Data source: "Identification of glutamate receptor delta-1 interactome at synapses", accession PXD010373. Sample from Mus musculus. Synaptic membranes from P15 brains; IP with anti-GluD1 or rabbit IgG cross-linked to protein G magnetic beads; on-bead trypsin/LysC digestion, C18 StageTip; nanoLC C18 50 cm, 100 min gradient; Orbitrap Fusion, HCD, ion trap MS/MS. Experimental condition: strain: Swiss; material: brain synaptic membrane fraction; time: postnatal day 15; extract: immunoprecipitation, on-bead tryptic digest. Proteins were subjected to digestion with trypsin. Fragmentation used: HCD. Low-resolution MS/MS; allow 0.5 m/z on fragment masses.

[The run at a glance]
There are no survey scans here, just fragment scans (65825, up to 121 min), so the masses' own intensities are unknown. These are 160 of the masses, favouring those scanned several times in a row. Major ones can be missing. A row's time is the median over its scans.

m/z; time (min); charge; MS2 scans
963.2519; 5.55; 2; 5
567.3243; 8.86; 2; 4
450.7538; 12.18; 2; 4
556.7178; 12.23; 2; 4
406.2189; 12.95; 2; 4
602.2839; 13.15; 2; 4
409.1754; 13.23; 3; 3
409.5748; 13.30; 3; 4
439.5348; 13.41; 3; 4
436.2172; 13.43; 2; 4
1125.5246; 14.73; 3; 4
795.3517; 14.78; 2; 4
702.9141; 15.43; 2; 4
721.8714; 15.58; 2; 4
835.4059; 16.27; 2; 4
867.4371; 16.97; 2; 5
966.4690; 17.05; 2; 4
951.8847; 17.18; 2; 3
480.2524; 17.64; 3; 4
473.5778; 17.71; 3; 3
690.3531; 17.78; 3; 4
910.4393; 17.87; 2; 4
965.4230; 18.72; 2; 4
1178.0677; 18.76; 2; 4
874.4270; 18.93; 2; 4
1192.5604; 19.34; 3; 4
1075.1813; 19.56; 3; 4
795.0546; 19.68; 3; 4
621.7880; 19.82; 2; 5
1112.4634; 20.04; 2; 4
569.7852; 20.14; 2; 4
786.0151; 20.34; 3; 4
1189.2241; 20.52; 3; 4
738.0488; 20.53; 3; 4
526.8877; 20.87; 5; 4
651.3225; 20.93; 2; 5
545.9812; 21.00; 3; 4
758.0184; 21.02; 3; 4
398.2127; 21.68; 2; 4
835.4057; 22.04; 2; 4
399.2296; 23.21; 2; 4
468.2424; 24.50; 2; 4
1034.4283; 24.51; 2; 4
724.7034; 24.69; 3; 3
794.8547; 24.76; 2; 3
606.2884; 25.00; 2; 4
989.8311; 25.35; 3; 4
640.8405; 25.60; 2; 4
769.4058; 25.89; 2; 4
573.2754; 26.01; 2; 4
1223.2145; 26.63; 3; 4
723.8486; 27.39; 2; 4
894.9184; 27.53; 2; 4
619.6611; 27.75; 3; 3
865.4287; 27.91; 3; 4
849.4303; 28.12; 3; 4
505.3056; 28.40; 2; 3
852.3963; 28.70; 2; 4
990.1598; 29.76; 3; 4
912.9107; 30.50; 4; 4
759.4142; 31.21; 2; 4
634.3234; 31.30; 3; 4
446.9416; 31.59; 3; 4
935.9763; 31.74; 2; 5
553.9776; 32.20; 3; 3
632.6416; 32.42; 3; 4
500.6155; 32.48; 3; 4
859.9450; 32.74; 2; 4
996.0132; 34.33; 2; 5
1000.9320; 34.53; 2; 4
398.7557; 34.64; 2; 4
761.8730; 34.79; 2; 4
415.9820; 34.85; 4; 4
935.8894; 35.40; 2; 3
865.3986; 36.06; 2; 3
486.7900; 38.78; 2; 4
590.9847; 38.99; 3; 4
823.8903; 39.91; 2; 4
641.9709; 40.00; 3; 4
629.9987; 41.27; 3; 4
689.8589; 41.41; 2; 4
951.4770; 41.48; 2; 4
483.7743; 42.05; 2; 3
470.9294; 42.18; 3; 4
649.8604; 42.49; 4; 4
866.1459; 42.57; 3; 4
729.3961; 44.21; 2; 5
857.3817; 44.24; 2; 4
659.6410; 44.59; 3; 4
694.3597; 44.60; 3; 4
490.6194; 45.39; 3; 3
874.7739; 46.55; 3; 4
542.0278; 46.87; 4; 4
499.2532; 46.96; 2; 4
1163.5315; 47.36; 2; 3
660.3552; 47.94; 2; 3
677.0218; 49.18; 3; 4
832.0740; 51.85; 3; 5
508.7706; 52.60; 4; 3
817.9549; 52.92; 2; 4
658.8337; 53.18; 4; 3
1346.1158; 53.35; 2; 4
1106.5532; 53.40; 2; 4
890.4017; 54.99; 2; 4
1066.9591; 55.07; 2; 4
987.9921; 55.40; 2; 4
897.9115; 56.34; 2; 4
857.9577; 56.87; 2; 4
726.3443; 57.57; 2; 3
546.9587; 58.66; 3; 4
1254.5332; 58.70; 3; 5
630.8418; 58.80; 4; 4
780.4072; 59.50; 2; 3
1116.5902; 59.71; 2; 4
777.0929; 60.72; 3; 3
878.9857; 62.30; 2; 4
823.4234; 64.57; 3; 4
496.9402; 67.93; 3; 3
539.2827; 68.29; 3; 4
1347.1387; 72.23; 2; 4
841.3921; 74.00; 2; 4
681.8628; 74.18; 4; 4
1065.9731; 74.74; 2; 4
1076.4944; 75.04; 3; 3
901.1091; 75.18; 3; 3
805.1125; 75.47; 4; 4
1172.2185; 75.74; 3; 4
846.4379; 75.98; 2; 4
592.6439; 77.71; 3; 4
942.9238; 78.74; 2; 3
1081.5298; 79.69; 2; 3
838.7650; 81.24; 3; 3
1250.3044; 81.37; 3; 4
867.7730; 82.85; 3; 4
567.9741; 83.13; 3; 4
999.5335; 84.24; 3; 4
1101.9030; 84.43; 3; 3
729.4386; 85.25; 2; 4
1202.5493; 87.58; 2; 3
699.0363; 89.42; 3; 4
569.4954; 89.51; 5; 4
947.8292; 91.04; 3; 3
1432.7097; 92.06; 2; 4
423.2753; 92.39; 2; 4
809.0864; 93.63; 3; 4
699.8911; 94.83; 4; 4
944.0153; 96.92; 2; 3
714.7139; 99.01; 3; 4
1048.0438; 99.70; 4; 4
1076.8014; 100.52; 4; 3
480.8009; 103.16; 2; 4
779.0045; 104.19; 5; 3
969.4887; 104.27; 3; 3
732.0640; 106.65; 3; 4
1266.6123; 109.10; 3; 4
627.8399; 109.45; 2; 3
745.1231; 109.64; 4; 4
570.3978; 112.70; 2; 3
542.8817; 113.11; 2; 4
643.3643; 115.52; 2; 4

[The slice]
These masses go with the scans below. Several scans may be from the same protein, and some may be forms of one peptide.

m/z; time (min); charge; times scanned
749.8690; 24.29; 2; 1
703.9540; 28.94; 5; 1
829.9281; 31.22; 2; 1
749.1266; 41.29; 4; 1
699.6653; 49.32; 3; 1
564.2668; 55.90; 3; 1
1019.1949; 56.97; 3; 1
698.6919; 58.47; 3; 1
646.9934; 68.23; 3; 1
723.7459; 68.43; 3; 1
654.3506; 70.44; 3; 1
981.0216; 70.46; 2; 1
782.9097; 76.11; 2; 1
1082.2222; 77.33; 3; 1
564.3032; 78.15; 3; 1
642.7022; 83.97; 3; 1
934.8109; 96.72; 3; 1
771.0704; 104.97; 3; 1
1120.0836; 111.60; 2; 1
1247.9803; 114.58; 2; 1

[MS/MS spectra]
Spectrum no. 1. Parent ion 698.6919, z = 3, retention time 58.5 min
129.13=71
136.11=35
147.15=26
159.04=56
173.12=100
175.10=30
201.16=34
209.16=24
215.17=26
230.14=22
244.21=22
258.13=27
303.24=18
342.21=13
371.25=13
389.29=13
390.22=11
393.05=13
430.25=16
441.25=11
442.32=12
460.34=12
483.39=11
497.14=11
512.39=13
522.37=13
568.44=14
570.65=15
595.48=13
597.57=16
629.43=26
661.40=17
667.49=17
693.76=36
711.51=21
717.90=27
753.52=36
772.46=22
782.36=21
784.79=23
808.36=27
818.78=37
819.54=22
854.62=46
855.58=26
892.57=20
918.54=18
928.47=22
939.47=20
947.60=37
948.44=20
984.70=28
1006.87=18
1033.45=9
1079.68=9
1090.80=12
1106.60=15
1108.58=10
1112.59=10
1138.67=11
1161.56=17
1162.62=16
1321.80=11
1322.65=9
Candidates, best first: {"SIWAMAISQHQFYLDRK": "99%"}
Peak identities:
mz,ion
129.13,y1-H2O
136.11,imm(Y)
147.15,y1
159.04,imm(W)
173.12,a2
201.16,b2
303.24,y2
661.40,y10^2+
717.90,y11^2+
753.52,y12^2+
782.36,b13^2+
818.78,y13^2+
854.62,y14^2+
947.60,y15^2+
1106.60,y8
1321.80,y10
1322.65,y10 M+1

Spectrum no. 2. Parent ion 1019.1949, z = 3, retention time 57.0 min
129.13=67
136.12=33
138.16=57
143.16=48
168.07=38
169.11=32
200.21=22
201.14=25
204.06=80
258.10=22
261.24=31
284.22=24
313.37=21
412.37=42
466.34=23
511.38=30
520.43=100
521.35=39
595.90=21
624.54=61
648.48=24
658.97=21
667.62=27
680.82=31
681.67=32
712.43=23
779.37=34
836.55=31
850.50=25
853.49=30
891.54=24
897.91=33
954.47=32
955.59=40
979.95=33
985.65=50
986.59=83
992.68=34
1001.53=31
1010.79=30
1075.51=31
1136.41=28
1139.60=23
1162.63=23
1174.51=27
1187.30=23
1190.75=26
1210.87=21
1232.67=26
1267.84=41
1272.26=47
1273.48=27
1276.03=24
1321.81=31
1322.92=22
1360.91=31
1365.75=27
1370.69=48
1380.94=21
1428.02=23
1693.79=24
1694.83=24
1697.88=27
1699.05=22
Candidates, best first: {"KALVVTIQEAHGLPVMDDQTQGSDPYIK picked at isotope +2": "90%"}
Peak identities:
mz,ion
129.13,y1-H2O
136.12,imm(Y)
200.21,b2
313.37,b3
412.37,b4
511.38,b5
520.43,y4
521.35,y4 M+1
595.90,b11^2+ or b17-H2O^3+
624.54,b12^2+
779.37,y7 or b15^2+
853.49,b8
1136.41,y10
1190.75,b11
1267.84,b24^2+
1272.26,y23^2+
1321.81,y24^2+
1360.91,b13
1428.02,y26^2+
1693.79,y15
1694.83,y15 M+1

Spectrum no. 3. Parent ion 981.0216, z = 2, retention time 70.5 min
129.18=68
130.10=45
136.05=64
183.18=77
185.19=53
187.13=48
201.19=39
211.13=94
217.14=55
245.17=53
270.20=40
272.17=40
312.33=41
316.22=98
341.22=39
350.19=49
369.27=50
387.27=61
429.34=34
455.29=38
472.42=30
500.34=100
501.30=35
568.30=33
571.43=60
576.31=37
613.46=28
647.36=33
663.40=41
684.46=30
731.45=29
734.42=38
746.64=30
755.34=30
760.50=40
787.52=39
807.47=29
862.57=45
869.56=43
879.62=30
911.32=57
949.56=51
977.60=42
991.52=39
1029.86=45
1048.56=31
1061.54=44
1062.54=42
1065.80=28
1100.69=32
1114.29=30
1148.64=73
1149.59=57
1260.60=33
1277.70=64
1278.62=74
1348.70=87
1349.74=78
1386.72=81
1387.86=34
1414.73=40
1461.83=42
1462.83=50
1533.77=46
Candidates, best first: {"MLALALAESAQQASSQTLK": "99%"}
Peak identities:
mz,ion
129.18,y1-H2O
217.14,a2
245.17,b2
316.22,b3
429.34,b4
500.34,b5
501.30,b5 M+1
576.31,y5
613.46,b6
663.40,y6
684.46,b7
731.45,y14^2+
734.42,y7
862.57,y8
1061.54,y10
1148.64,y11
1149.59,y11 M+1
1277.70,y12
1348.70,y13
1349.74,y13 M+1
1461.83,y14

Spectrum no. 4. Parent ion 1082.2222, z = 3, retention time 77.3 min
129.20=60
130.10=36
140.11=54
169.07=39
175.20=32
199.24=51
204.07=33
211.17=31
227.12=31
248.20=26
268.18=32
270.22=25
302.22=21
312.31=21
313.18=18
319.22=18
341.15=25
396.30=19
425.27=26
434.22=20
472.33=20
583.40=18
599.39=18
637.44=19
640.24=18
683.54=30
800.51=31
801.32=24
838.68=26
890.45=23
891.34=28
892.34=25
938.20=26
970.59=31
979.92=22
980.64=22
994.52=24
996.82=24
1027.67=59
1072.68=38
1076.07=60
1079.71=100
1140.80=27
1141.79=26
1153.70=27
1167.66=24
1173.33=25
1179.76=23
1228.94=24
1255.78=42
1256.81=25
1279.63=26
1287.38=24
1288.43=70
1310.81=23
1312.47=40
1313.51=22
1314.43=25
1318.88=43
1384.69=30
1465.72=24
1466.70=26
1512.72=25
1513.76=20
Candidates, best first: {"VKGPIMSQYDNMTPAVQEDLGGIYVIHLR": "90%"}
Peak identities:
mz,ion
175.20,y1
211.17,b2-NH3
248.20,b5^2+
268.18,b3-NH3
319.22,y5^2+
425.27,y3
637.44,y5
800.51,y6
890.45,y16^2+
970.59,y8
1027.67,y9
1140.80,y10
1255.78,y11
1256.81,y11 M+1
1384.69,y12
1465.72,b13
1466.70,b13 M+1
1512.72,y13
1513.76,y13 M+1

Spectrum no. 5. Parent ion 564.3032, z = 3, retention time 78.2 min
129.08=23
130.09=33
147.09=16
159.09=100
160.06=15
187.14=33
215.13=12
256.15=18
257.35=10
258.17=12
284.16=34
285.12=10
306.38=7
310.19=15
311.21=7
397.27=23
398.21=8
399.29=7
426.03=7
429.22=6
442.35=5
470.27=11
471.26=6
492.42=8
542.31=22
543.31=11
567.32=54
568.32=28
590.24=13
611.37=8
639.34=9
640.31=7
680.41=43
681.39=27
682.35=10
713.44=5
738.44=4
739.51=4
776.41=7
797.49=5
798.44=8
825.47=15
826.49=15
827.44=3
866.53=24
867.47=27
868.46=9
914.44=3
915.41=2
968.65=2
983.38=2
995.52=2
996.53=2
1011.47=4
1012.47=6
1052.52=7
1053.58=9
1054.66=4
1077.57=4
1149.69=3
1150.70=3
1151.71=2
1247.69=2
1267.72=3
Candidates, best first: {"DKQGIPWWLGLSYK": "90%", "DKQGLPWWLGISYK": "10%"}
The sequence fits with Ile and with Leu.
Peak identities under the best match:
mz,ion
129.08,y1-H2O
130.09,y1-NH3
147.09,y1
159.09,imm(W)
215.13,b4^2+
284.16,y5^2+
310.19,y2
397.27,y3
398.21,y3 M+1
429.22,b4
542.31,b5
567.32,y5
611.37,a6
639.34,b6
680.41,y6
825.47,b7
866.53,y7
1011.47,b8
1052.52,y8
1149.69,y9

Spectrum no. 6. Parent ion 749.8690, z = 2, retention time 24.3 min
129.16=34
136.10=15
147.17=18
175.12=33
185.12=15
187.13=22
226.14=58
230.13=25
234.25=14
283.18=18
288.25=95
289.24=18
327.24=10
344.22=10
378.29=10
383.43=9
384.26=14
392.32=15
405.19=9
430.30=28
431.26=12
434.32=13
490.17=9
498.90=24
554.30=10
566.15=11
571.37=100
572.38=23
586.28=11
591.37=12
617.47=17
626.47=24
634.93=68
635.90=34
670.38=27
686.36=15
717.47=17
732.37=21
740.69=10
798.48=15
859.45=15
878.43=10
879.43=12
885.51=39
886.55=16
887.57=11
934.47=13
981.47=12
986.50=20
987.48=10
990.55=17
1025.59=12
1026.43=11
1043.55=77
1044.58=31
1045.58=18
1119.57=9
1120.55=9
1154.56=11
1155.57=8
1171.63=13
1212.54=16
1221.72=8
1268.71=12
Candidates, best first: none found

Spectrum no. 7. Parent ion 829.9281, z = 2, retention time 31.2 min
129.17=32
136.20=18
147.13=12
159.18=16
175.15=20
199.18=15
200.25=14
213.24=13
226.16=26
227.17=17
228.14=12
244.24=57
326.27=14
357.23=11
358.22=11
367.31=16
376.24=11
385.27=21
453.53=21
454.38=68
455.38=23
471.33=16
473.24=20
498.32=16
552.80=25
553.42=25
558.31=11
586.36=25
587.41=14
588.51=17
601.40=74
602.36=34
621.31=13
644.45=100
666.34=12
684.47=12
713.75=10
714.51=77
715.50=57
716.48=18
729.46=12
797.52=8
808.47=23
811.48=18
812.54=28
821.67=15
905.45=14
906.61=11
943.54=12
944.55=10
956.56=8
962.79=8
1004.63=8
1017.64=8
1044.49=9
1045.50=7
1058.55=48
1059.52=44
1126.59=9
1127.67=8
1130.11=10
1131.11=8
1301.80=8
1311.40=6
Candidates, best first: {"RAILTMDEQEDLPK": "70%"}
Peak identities:
mz,ion
129.17,a1
147.13,y1
226.16,y2-H2O
244.24,y2
357.23,y3
454.38,b4
455.38,b4 M+1
552.80,y9^2+
601.40,y5
602.36,y5 M+1
729.46,y6
956.56,y8-NH3
1058.55,b9
1301.80,y11-NH3

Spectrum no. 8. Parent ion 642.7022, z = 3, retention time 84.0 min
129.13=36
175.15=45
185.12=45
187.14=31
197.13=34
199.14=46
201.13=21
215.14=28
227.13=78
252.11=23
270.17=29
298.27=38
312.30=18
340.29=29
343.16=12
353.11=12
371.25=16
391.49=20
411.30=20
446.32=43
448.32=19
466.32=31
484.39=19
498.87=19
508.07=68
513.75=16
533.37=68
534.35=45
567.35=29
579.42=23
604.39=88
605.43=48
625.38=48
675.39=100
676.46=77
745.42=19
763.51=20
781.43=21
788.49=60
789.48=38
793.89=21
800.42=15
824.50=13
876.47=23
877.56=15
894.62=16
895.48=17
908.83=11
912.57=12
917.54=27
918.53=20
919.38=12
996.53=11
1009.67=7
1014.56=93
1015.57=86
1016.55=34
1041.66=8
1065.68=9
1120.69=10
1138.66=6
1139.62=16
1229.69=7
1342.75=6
Candidates, best first: {"LTTPATLTLPEIAASGLTR": "99%"}
Peak identities:
mz,ion
175.15,y1
187.14,a2
197.13,b2-H2O
215.14,b2
371.25,y3-H2O
446.32,y4
466.32,b5-H2O
484.39,b5
498.87,y10-H2O^2+
508.07,y10^2+
533.37,y5
567.35,b6-H2O
604.39,y6
675.39,y7
781.43,b8-H2O
788.49,y8
789.48,y8 M+1
876.47,b18^2+
912.57,b9
917.54,y9
918.53,y9 M+1
996.53,y10-H2O
1009.67,b10
1014.56,y10
1120.69,b11-H2O
1138.66,b11

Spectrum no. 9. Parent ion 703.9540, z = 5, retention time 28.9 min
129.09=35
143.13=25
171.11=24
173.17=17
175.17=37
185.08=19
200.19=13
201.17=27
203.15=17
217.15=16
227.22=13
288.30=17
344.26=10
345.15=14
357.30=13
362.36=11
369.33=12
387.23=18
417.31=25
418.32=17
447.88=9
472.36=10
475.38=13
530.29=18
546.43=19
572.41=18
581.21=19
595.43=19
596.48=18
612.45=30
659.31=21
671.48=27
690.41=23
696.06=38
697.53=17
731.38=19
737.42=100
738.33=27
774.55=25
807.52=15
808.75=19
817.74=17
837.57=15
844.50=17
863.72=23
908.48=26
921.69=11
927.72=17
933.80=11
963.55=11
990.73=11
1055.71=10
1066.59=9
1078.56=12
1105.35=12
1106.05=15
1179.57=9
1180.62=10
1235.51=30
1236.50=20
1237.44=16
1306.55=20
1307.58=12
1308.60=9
Candidates, best first: {"AGRPEPEPESEQPAGRGPHGQGEVTEQLAHLVR": "99%"}
Peak identities:
mz,ion
129.09,b2
143.13,b3^2+
175.17,y1
369.33,b7^2+ or y3-H2O
387.23,y3
595.43,y5
690.41,y6-H2O
737.42,b7
738.33,b7 M+1
837.57,y15^2+
963.55,b9
990.73,b19^2+
1066.59,y9
1105.35,y21^2+
1179.57,b11

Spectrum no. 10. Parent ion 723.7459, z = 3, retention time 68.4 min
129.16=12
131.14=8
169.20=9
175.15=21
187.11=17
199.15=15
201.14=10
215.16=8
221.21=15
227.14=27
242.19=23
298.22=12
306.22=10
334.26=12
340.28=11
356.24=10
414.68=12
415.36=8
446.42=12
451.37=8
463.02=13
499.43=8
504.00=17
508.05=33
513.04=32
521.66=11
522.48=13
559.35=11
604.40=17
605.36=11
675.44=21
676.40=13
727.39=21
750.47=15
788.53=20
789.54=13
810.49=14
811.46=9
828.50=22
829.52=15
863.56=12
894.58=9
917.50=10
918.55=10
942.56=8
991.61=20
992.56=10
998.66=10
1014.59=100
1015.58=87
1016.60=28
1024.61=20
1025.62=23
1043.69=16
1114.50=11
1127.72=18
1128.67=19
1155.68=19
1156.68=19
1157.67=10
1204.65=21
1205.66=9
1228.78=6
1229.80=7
Against scan 8, this peptide measures about 243.13 Da heavier. Recurring here: scan 8's y1, y4, y6, y7, y8, y9, y10 and y10^2+. Moved by the same mass: scan 8's b5 to 727.39 (b7 here), b9 to 1155.68 (b11 here).
Candidates, best first: {"SRLTTPATLTLPEIAASGLTR": "99%"}
Peak identities:
mz,ion
175.15,y1
227.14,b2-NH3
340.28,b3-NH3
414.68,b8^2+
446.42,y4
508.05,y10^2+
513.04,b10-H2O^2+
559.35,b5
604.40,y6
675.44,y7
727.39,b7
788.53,y8
789.54,y8 M+1
828.50,b8
829.52,b8 M+1
917.50,y9
1014.59,y10
1024.61,b10-H2O
1127.72,y11
1155.68,b11
1228.78,y12

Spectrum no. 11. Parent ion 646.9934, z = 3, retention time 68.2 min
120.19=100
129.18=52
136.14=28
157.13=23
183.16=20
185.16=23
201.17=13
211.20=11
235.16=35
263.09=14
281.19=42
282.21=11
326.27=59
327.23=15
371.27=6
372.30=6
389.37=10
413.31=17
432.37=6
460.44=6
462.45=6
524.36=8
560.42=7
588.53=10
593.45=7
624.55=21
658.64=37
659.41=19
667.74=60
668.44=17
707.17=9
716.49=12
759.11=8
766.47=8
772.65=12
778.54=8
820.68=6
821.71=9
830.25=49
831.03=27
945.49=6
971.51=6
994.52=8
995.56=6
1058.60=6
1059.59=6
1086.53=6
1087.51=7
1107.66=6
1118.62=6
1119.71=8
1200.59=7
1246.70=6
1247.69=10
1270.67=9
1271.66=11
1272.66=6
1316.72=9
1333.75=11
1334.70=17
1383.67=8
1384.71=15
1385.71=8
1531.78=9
Candidates, best first: {"KFLALMREEGASPLDFD": "99%"}
Peak identities:
mz,ion
120.19,imm(F)
263.09,y2-H2O
281.19,y2
371.27,b3-H2O
389.37,b3
432.37,a4
460.44,b4
588.53,b10^2+
658.64,b12-H2O^2+
667.74,b12^2+
772.65,b14^2+
830.25,b15^2+
971.51,b8-H2O
1118.62,b9
1246.70,b11
1333.75,b12

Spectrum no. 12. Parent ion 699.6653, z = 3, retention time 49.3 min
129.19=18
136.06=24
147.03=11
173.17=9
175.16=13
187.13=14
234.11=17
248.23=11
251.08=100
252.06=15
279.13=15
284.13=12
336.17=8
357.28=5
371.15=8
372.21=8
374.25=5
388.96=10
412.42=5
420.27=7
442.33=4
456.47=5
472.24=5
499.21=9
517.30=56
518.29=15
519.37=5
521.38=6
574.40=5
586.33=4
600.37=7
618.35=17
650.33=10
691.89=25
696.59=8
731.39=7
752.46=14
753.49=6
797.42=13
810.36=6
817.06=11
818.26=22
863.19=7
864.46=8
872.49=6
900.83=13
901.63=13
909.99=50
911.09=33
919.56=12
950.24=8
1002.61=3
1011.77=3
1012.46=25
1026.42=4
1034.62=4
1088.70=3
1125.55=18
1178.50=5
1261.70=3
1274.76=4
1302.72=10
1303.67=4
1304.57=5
Candidates, best first: {"DYGEELRSPMTSLTPGESK": "99%"}
Peak identities:
mz,ion
129.19,y1-H2O
136.06,imm(Y)
147.03,y1
234.11,y2
251.08,a2
279.13,b2
336.17,b3
420.27,y4
499.21,y5-H2O
517.30,y5
518.29,y5 M+1
574.40,y11^2+
600.37,y6-H2O
618.35,y6
731.39,y7
752.46,y14^2+
817.06,y15^2+
818.26,y8
872.49,y16-H2O^2+
909.99,y17^2+
919.56,y9
950.24,b8
1178.50,b10
1261.70,b11-H2O

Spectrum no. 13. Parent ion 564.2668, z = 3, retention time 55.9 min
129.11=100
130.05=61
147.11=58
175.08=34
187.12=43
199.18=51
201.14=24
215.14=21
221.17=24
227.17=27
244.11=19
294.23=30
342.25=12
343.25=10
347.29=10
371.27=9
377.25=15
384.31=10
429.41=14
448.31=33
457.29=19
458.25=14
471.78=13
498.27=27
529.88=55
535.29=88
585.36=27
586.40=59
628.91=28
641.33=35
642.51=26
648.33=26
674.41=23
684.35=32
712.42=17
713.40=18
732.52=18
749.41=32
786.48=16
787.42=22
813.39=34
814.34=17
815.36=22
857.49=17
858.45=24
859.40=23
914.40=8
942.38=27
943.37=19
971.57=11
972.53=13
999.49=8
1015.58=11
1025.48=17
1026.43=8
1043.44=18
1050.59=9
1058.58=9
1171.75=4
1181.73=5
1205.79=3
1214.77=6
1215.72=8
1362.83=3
Candidates, best first: {"ERPDWEETLSAMAR": "99%"}
Peak identities:
mz,ion
175.08,y1
377.25,y3
448.31,y4
471.78,b7^2+
498.27,b4
535.29,y5
648.33,y6
684.35,b5
749.41,y7
813.39,b6
814.34,b6 M+1
914.40,a7
942.38,b7
943.37,b7 M+1
1025.48,b8-H2O
1043.44,b8

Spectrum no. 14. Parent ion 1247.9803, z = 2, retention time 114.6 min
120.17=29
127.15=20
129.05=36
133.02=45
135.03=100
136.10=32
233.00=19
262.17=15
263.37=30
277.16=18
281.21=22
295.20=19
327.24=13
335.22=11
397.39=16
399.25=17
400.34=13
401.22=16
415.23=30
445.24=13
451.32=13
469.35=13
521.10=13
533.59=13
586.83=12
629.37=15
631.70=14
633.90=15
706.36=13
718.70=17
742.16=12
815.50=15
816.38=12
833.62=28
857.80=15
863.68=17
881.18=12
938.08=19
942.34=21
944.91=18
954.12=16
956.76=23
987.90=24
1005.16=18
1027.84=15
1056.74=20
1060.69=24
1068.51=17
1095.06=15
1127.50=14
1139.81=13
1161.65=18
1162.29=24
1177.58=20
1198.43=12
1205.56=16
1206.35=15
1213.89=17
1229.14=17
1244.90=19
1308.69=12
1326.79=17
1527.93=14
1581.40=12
Candidates, best first: not identified

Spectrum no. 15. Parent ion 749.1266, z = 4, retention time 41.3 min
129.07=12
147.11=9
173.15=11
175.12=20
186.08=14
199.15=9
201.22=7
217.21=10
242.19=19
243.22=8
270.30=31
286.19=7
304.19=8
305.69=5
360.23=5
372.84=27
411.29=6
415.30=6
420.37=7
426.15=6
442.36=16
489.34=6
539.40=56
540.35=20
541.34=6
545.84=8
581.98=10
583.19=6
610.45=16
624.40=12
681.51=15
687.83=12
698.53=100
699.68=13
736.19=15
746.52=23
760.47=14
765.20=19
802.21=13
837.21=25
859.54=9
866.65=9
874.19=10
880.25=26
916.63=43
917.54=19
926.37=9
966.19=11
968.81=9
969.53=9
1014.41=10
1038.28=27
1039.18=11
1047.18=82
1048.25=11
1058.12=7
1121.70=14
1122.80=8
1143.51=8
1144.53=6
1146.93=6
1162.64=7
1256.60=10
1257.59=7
Candidates, best first: unidentified

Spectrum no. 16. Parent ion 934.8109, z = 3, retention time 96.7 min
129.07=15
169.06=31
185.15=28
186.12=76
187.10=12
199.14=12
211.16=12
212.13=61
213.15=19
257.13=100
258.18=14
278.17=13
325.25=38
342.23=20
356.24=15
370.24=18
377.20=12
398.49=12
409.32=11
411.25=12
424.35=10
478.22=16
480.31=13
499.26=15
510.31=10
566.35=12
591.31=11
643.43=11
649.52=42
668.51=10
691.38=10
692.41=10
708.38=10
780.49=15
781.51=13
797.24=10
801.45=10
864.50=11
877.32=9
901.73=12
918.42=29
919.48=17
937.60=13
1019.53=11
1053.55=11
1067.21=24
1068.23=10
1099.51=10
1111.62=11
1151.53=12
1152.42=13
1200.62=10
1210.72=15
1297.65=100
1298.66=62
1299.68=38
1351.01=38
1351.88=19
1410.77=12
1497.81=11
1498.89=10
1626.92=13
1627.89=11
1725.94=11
Candidates, best first: {"GQAIVNYMSIVESLPTYGVHYYAVK": "99%"}
Peak identities:
mz,ion
129.07,y1-H2O or b3^2+
169.06,b2-NH3
186.12,b2
257.13,b3
342.23,a4
370.24,b4
480.31,y4
566.35,b6-NH3
643.43,y5
649.52,y11^2+
780.49,y6
877.32,b8
918.42,y8-H2O
1099.51,y9
1200.62,y10
1297.65,y11
1298.66,y11 M+1
1410.77,y12
1497.81,y13
1498.89,y13 M+1
1626.92,y14
1627.89,y14 M+1
1725.94,y15

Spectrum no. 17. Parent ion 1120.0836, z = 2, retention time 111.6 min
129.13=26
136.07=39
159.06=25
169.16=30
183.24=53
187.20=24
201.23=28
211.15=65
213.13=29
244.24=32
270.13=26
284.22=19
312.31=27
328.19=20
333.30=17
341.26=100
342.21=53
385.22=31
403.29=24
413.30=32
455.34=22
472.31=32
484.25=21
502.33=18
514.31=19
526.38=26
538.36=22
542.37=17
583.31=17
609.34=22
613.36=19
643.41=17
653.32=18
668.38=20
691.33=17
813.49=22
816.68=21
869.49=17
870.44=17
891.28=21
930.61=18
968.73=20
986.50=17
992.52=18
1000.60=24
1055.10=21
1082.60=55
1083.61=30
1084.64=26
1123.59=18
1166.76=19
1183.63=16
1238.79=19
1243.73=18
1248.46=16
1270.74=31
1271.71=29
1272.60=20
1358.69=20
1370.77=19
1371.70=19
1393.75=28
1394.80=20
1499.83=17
Candidates, best first: {"APDELTLEVGDIVSVIDMPPK picked at isotope +1": "99%"}
Peak identities:
mz,ion
129.13,y1-H2O
169.16,b2
244.24,y2
284.22,b3
341.26,y3
385.22,a4
413.30,b4
455.34,y4-NH3
472.31,y4
526.38,b5
609.34,b6-H2O
869.49,b8
1270.74,y12
1271.71,y12 M+1

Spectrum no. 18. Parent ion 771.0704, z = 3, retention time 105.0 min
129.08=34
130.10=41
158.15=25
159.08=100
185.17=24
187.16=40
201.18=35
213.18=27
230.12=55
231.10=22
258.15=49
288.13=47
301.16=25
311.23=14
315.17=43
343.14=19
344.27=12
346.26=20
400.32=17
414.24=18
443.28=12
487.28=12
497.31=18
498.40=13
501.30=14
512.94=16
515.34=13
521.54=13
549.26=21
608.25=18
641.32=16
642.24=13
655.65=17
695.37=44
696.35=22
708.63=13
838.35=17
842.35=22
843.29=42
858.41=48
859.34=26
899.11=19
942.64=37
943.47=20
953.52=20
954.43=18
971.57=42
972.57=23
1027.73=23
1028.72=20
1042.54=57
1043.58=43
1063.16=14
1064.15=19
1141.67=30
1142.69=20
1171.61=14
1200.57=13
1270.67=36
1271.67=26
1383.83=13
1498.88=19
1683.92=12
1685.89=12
Candidates, best first: {"WAGLSIGQDIEVALYSFDKAK": "99%"}
Peak identities:
mz,ion
129.08,y1-H2O
158.15,b3^2+
159.08,imm(W)
201.18,y2-NH3
230.12,a2
258.15,b2
315.17,b3
346.26,y3
443.28,y4-H2O
487.28,a5
497.31,b5-H2O
515.34,b5
521.54,b10^2+
608.25,y5
695.37,y6
696.35,y6 M+1
842.35,y15^2+
858.41,y7
859.34,y7 M+1
899.11,y16^2+
942.64,y17^2+
953.52,y8-H2O
971.57,y8
972.57,y8 M+1
1027.73,y19^2+
1042.54,y9
1043.58,y9 M+1
1063.16,y20^2+
1141.67,y10
1142.69,y10 M+1
1270.67,y11
1271.67,y11 M+1
1383.83,y12
1498.88,y13
1683.92,y15
1685.89,b16-H2O

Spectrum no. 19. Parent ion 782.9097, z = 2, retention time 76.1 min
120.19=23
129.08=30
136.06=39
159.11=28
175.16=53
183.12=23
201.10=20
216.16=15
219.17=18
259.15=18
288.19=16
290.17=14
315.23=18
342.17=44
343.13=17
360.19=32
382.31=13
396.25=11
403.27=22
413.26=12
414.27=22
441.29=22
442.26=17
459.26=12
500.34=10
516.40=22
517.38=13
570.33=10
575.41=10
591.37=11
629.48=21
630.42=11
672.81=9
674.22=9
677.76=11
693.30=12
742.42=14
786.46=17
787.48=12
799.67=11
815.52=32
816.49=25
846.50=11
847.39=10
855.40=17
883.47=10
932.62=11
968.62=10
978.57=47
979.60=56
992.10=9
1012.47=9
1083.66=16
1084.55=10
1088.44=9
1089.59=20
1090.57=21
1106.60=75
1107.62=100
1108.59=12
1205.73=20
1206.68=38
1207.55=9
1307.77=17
Candidates, best first: {"SGNTVQYWLLLDR": "99%"}
Peak identities:
mz,ion
136.06,imm(Y)
159.11,imm(W)
175.16,y1
259.15,b3
290.17,y2
342.17,b4-H2O
360.19,b4
403.27,y3
441.29,b5-H2O
459.26,b5
516.40,y4
570.33,b6-NH3
629.48,y5
630.42,y5 M+1
815.52,y6
978.57,y7
1089.59,y8-NH3
1106.60,y8
1205.73,y9

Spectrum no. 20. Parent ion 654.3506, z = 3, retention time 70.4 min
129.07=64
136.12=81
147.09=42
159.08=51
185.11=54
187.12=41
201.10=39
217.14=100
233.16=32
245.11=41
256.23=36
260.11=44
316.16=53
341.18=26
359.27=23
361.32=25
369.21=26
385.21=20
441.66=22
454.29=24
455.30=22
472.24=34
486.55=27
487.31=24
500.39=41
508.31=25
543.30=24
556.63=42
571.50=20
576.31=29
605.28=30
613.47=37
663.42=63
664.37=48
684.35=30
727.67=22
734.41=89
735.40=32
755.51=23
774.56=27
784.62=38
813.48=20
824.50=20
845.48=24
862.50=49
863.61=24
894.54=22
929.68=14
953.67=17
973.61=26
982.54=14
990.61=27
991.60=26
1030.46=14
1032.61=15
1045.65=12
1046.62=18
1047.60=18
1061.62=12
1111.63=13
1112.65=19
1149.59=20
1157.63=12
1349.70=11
The same neutral mass as scan 3, in a different charge state and at about the same time. Shared peaks include scan 3's b3, b5, b6, y5, y6, y7, y8 and y10.
Candidates, best first: {"MLALALAESAQQASSQTLK": "99%"}
Peak identities:
mz,ion
129.07,y1-H2O
147.09,y1
217.14,a2
245.11,b2
260.11,y2
316.16,b3
361.32,y3
486.55,b10^2+
500.39,b5
576.31,y5
605.28,b12-H2O^2+
613.47,b6
663.42,y6
684.35,b7 or b14-H2O^2+
734.41,y7
735.40,y7 M+1
813.48,b8
845.48,y8-NH3
862.50,y8
863.61,y8 M+1
990.61,y9
1061.62,y10

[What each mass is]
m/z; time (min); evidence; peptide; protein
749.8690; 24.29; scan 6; not assigned; -
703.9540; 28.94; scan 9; AGRPEPEPESEQPAGRGPHGQGEVTEQLAHLVR; Usp31
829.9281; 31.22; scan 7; RAILTMDEQEDLPK (uncertain); Daam1, if the peptide is right
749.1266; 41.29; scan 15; not assigned; -
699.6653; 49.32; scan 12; DYGEELRSPMTSLTPGESK; Syt11
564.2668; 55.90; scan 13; ERPDWEETLSAMAR; Arhgap32
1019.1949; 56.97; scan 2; KALVVTIQEAHGLPVMDDQTQGSDPYIK picked at isotope +2; Syt11
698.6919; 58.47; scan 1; SIWAMAISQHQFYLDRK; Frmd4a
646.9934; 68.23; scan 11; KFLALMREEGASPLDFD; Nsf
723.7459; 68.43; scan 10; SRLTTPATLTLPEIAASGLTR; Rogdi
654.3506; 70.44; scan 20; MLALALAESAQQASSQTLK; Arhgap32
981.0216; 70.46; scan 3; MLALALAESAQQASSQTLK; Arhgap32
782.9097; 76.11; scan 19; SGNTVQYWLLLDR; Daam1
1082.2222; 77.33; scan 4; VKGPIMSQYDNMTPAVQEDLGGIYVIHLR; Arhgap32
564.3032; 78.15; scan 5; DKQGIPWWLGLSYK; Frmd4a (or a close relative)
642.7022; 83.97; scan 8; LTTPATLTLPEIAASGLTR; Rogdi
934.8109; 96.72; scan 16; GQAIVNYMSIVESLPTYGVHYYAVK; Frmd4a
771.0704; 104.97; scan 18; WAGLSIGQDIEVALYSFDKAK; Nsf
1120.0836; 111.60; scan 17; APDELTLEVGDIVSVIDMPPK picked at isotope +1; Arhgap32
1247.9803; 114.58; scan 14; not assigned; -

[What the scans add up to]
- Scans 1, 5 and 16: 3 peptides of FERM domain-containing protein 4A (Frmd4a, Q8BIE6). These scans cover residues 185-223 and 291-307 of its 1020 residues. 1 of the peptides could also come from a close relative.
- Scans 2 and 12: 2 peptides of Synaptotagmin-11 (Syt11, Q9R0N3). These scans cover residues 126-144 and 171-198 of its 430 residues.
- Scans 3, 4, 13, 17 and 20: 4 peptides of Rho GTPase-activating protein 32 (Arhgap32, Q811P8). These scans cover residues 64-77, 274-294, 1044-1062 and 1768-1796 of its 2089 residues.
- Scans 8 and 10: 2 peptides of Protein rogdi homolog (Rogdi, Q3TDK6). These scans cover residues 158-178 of its 287 residues.
- Scans 11 and 18: 2 peptides of Vesicle-fusing ATPase (Nsf, P46460). These scans cover residues 69-89 and 728-744 of its 744 residues.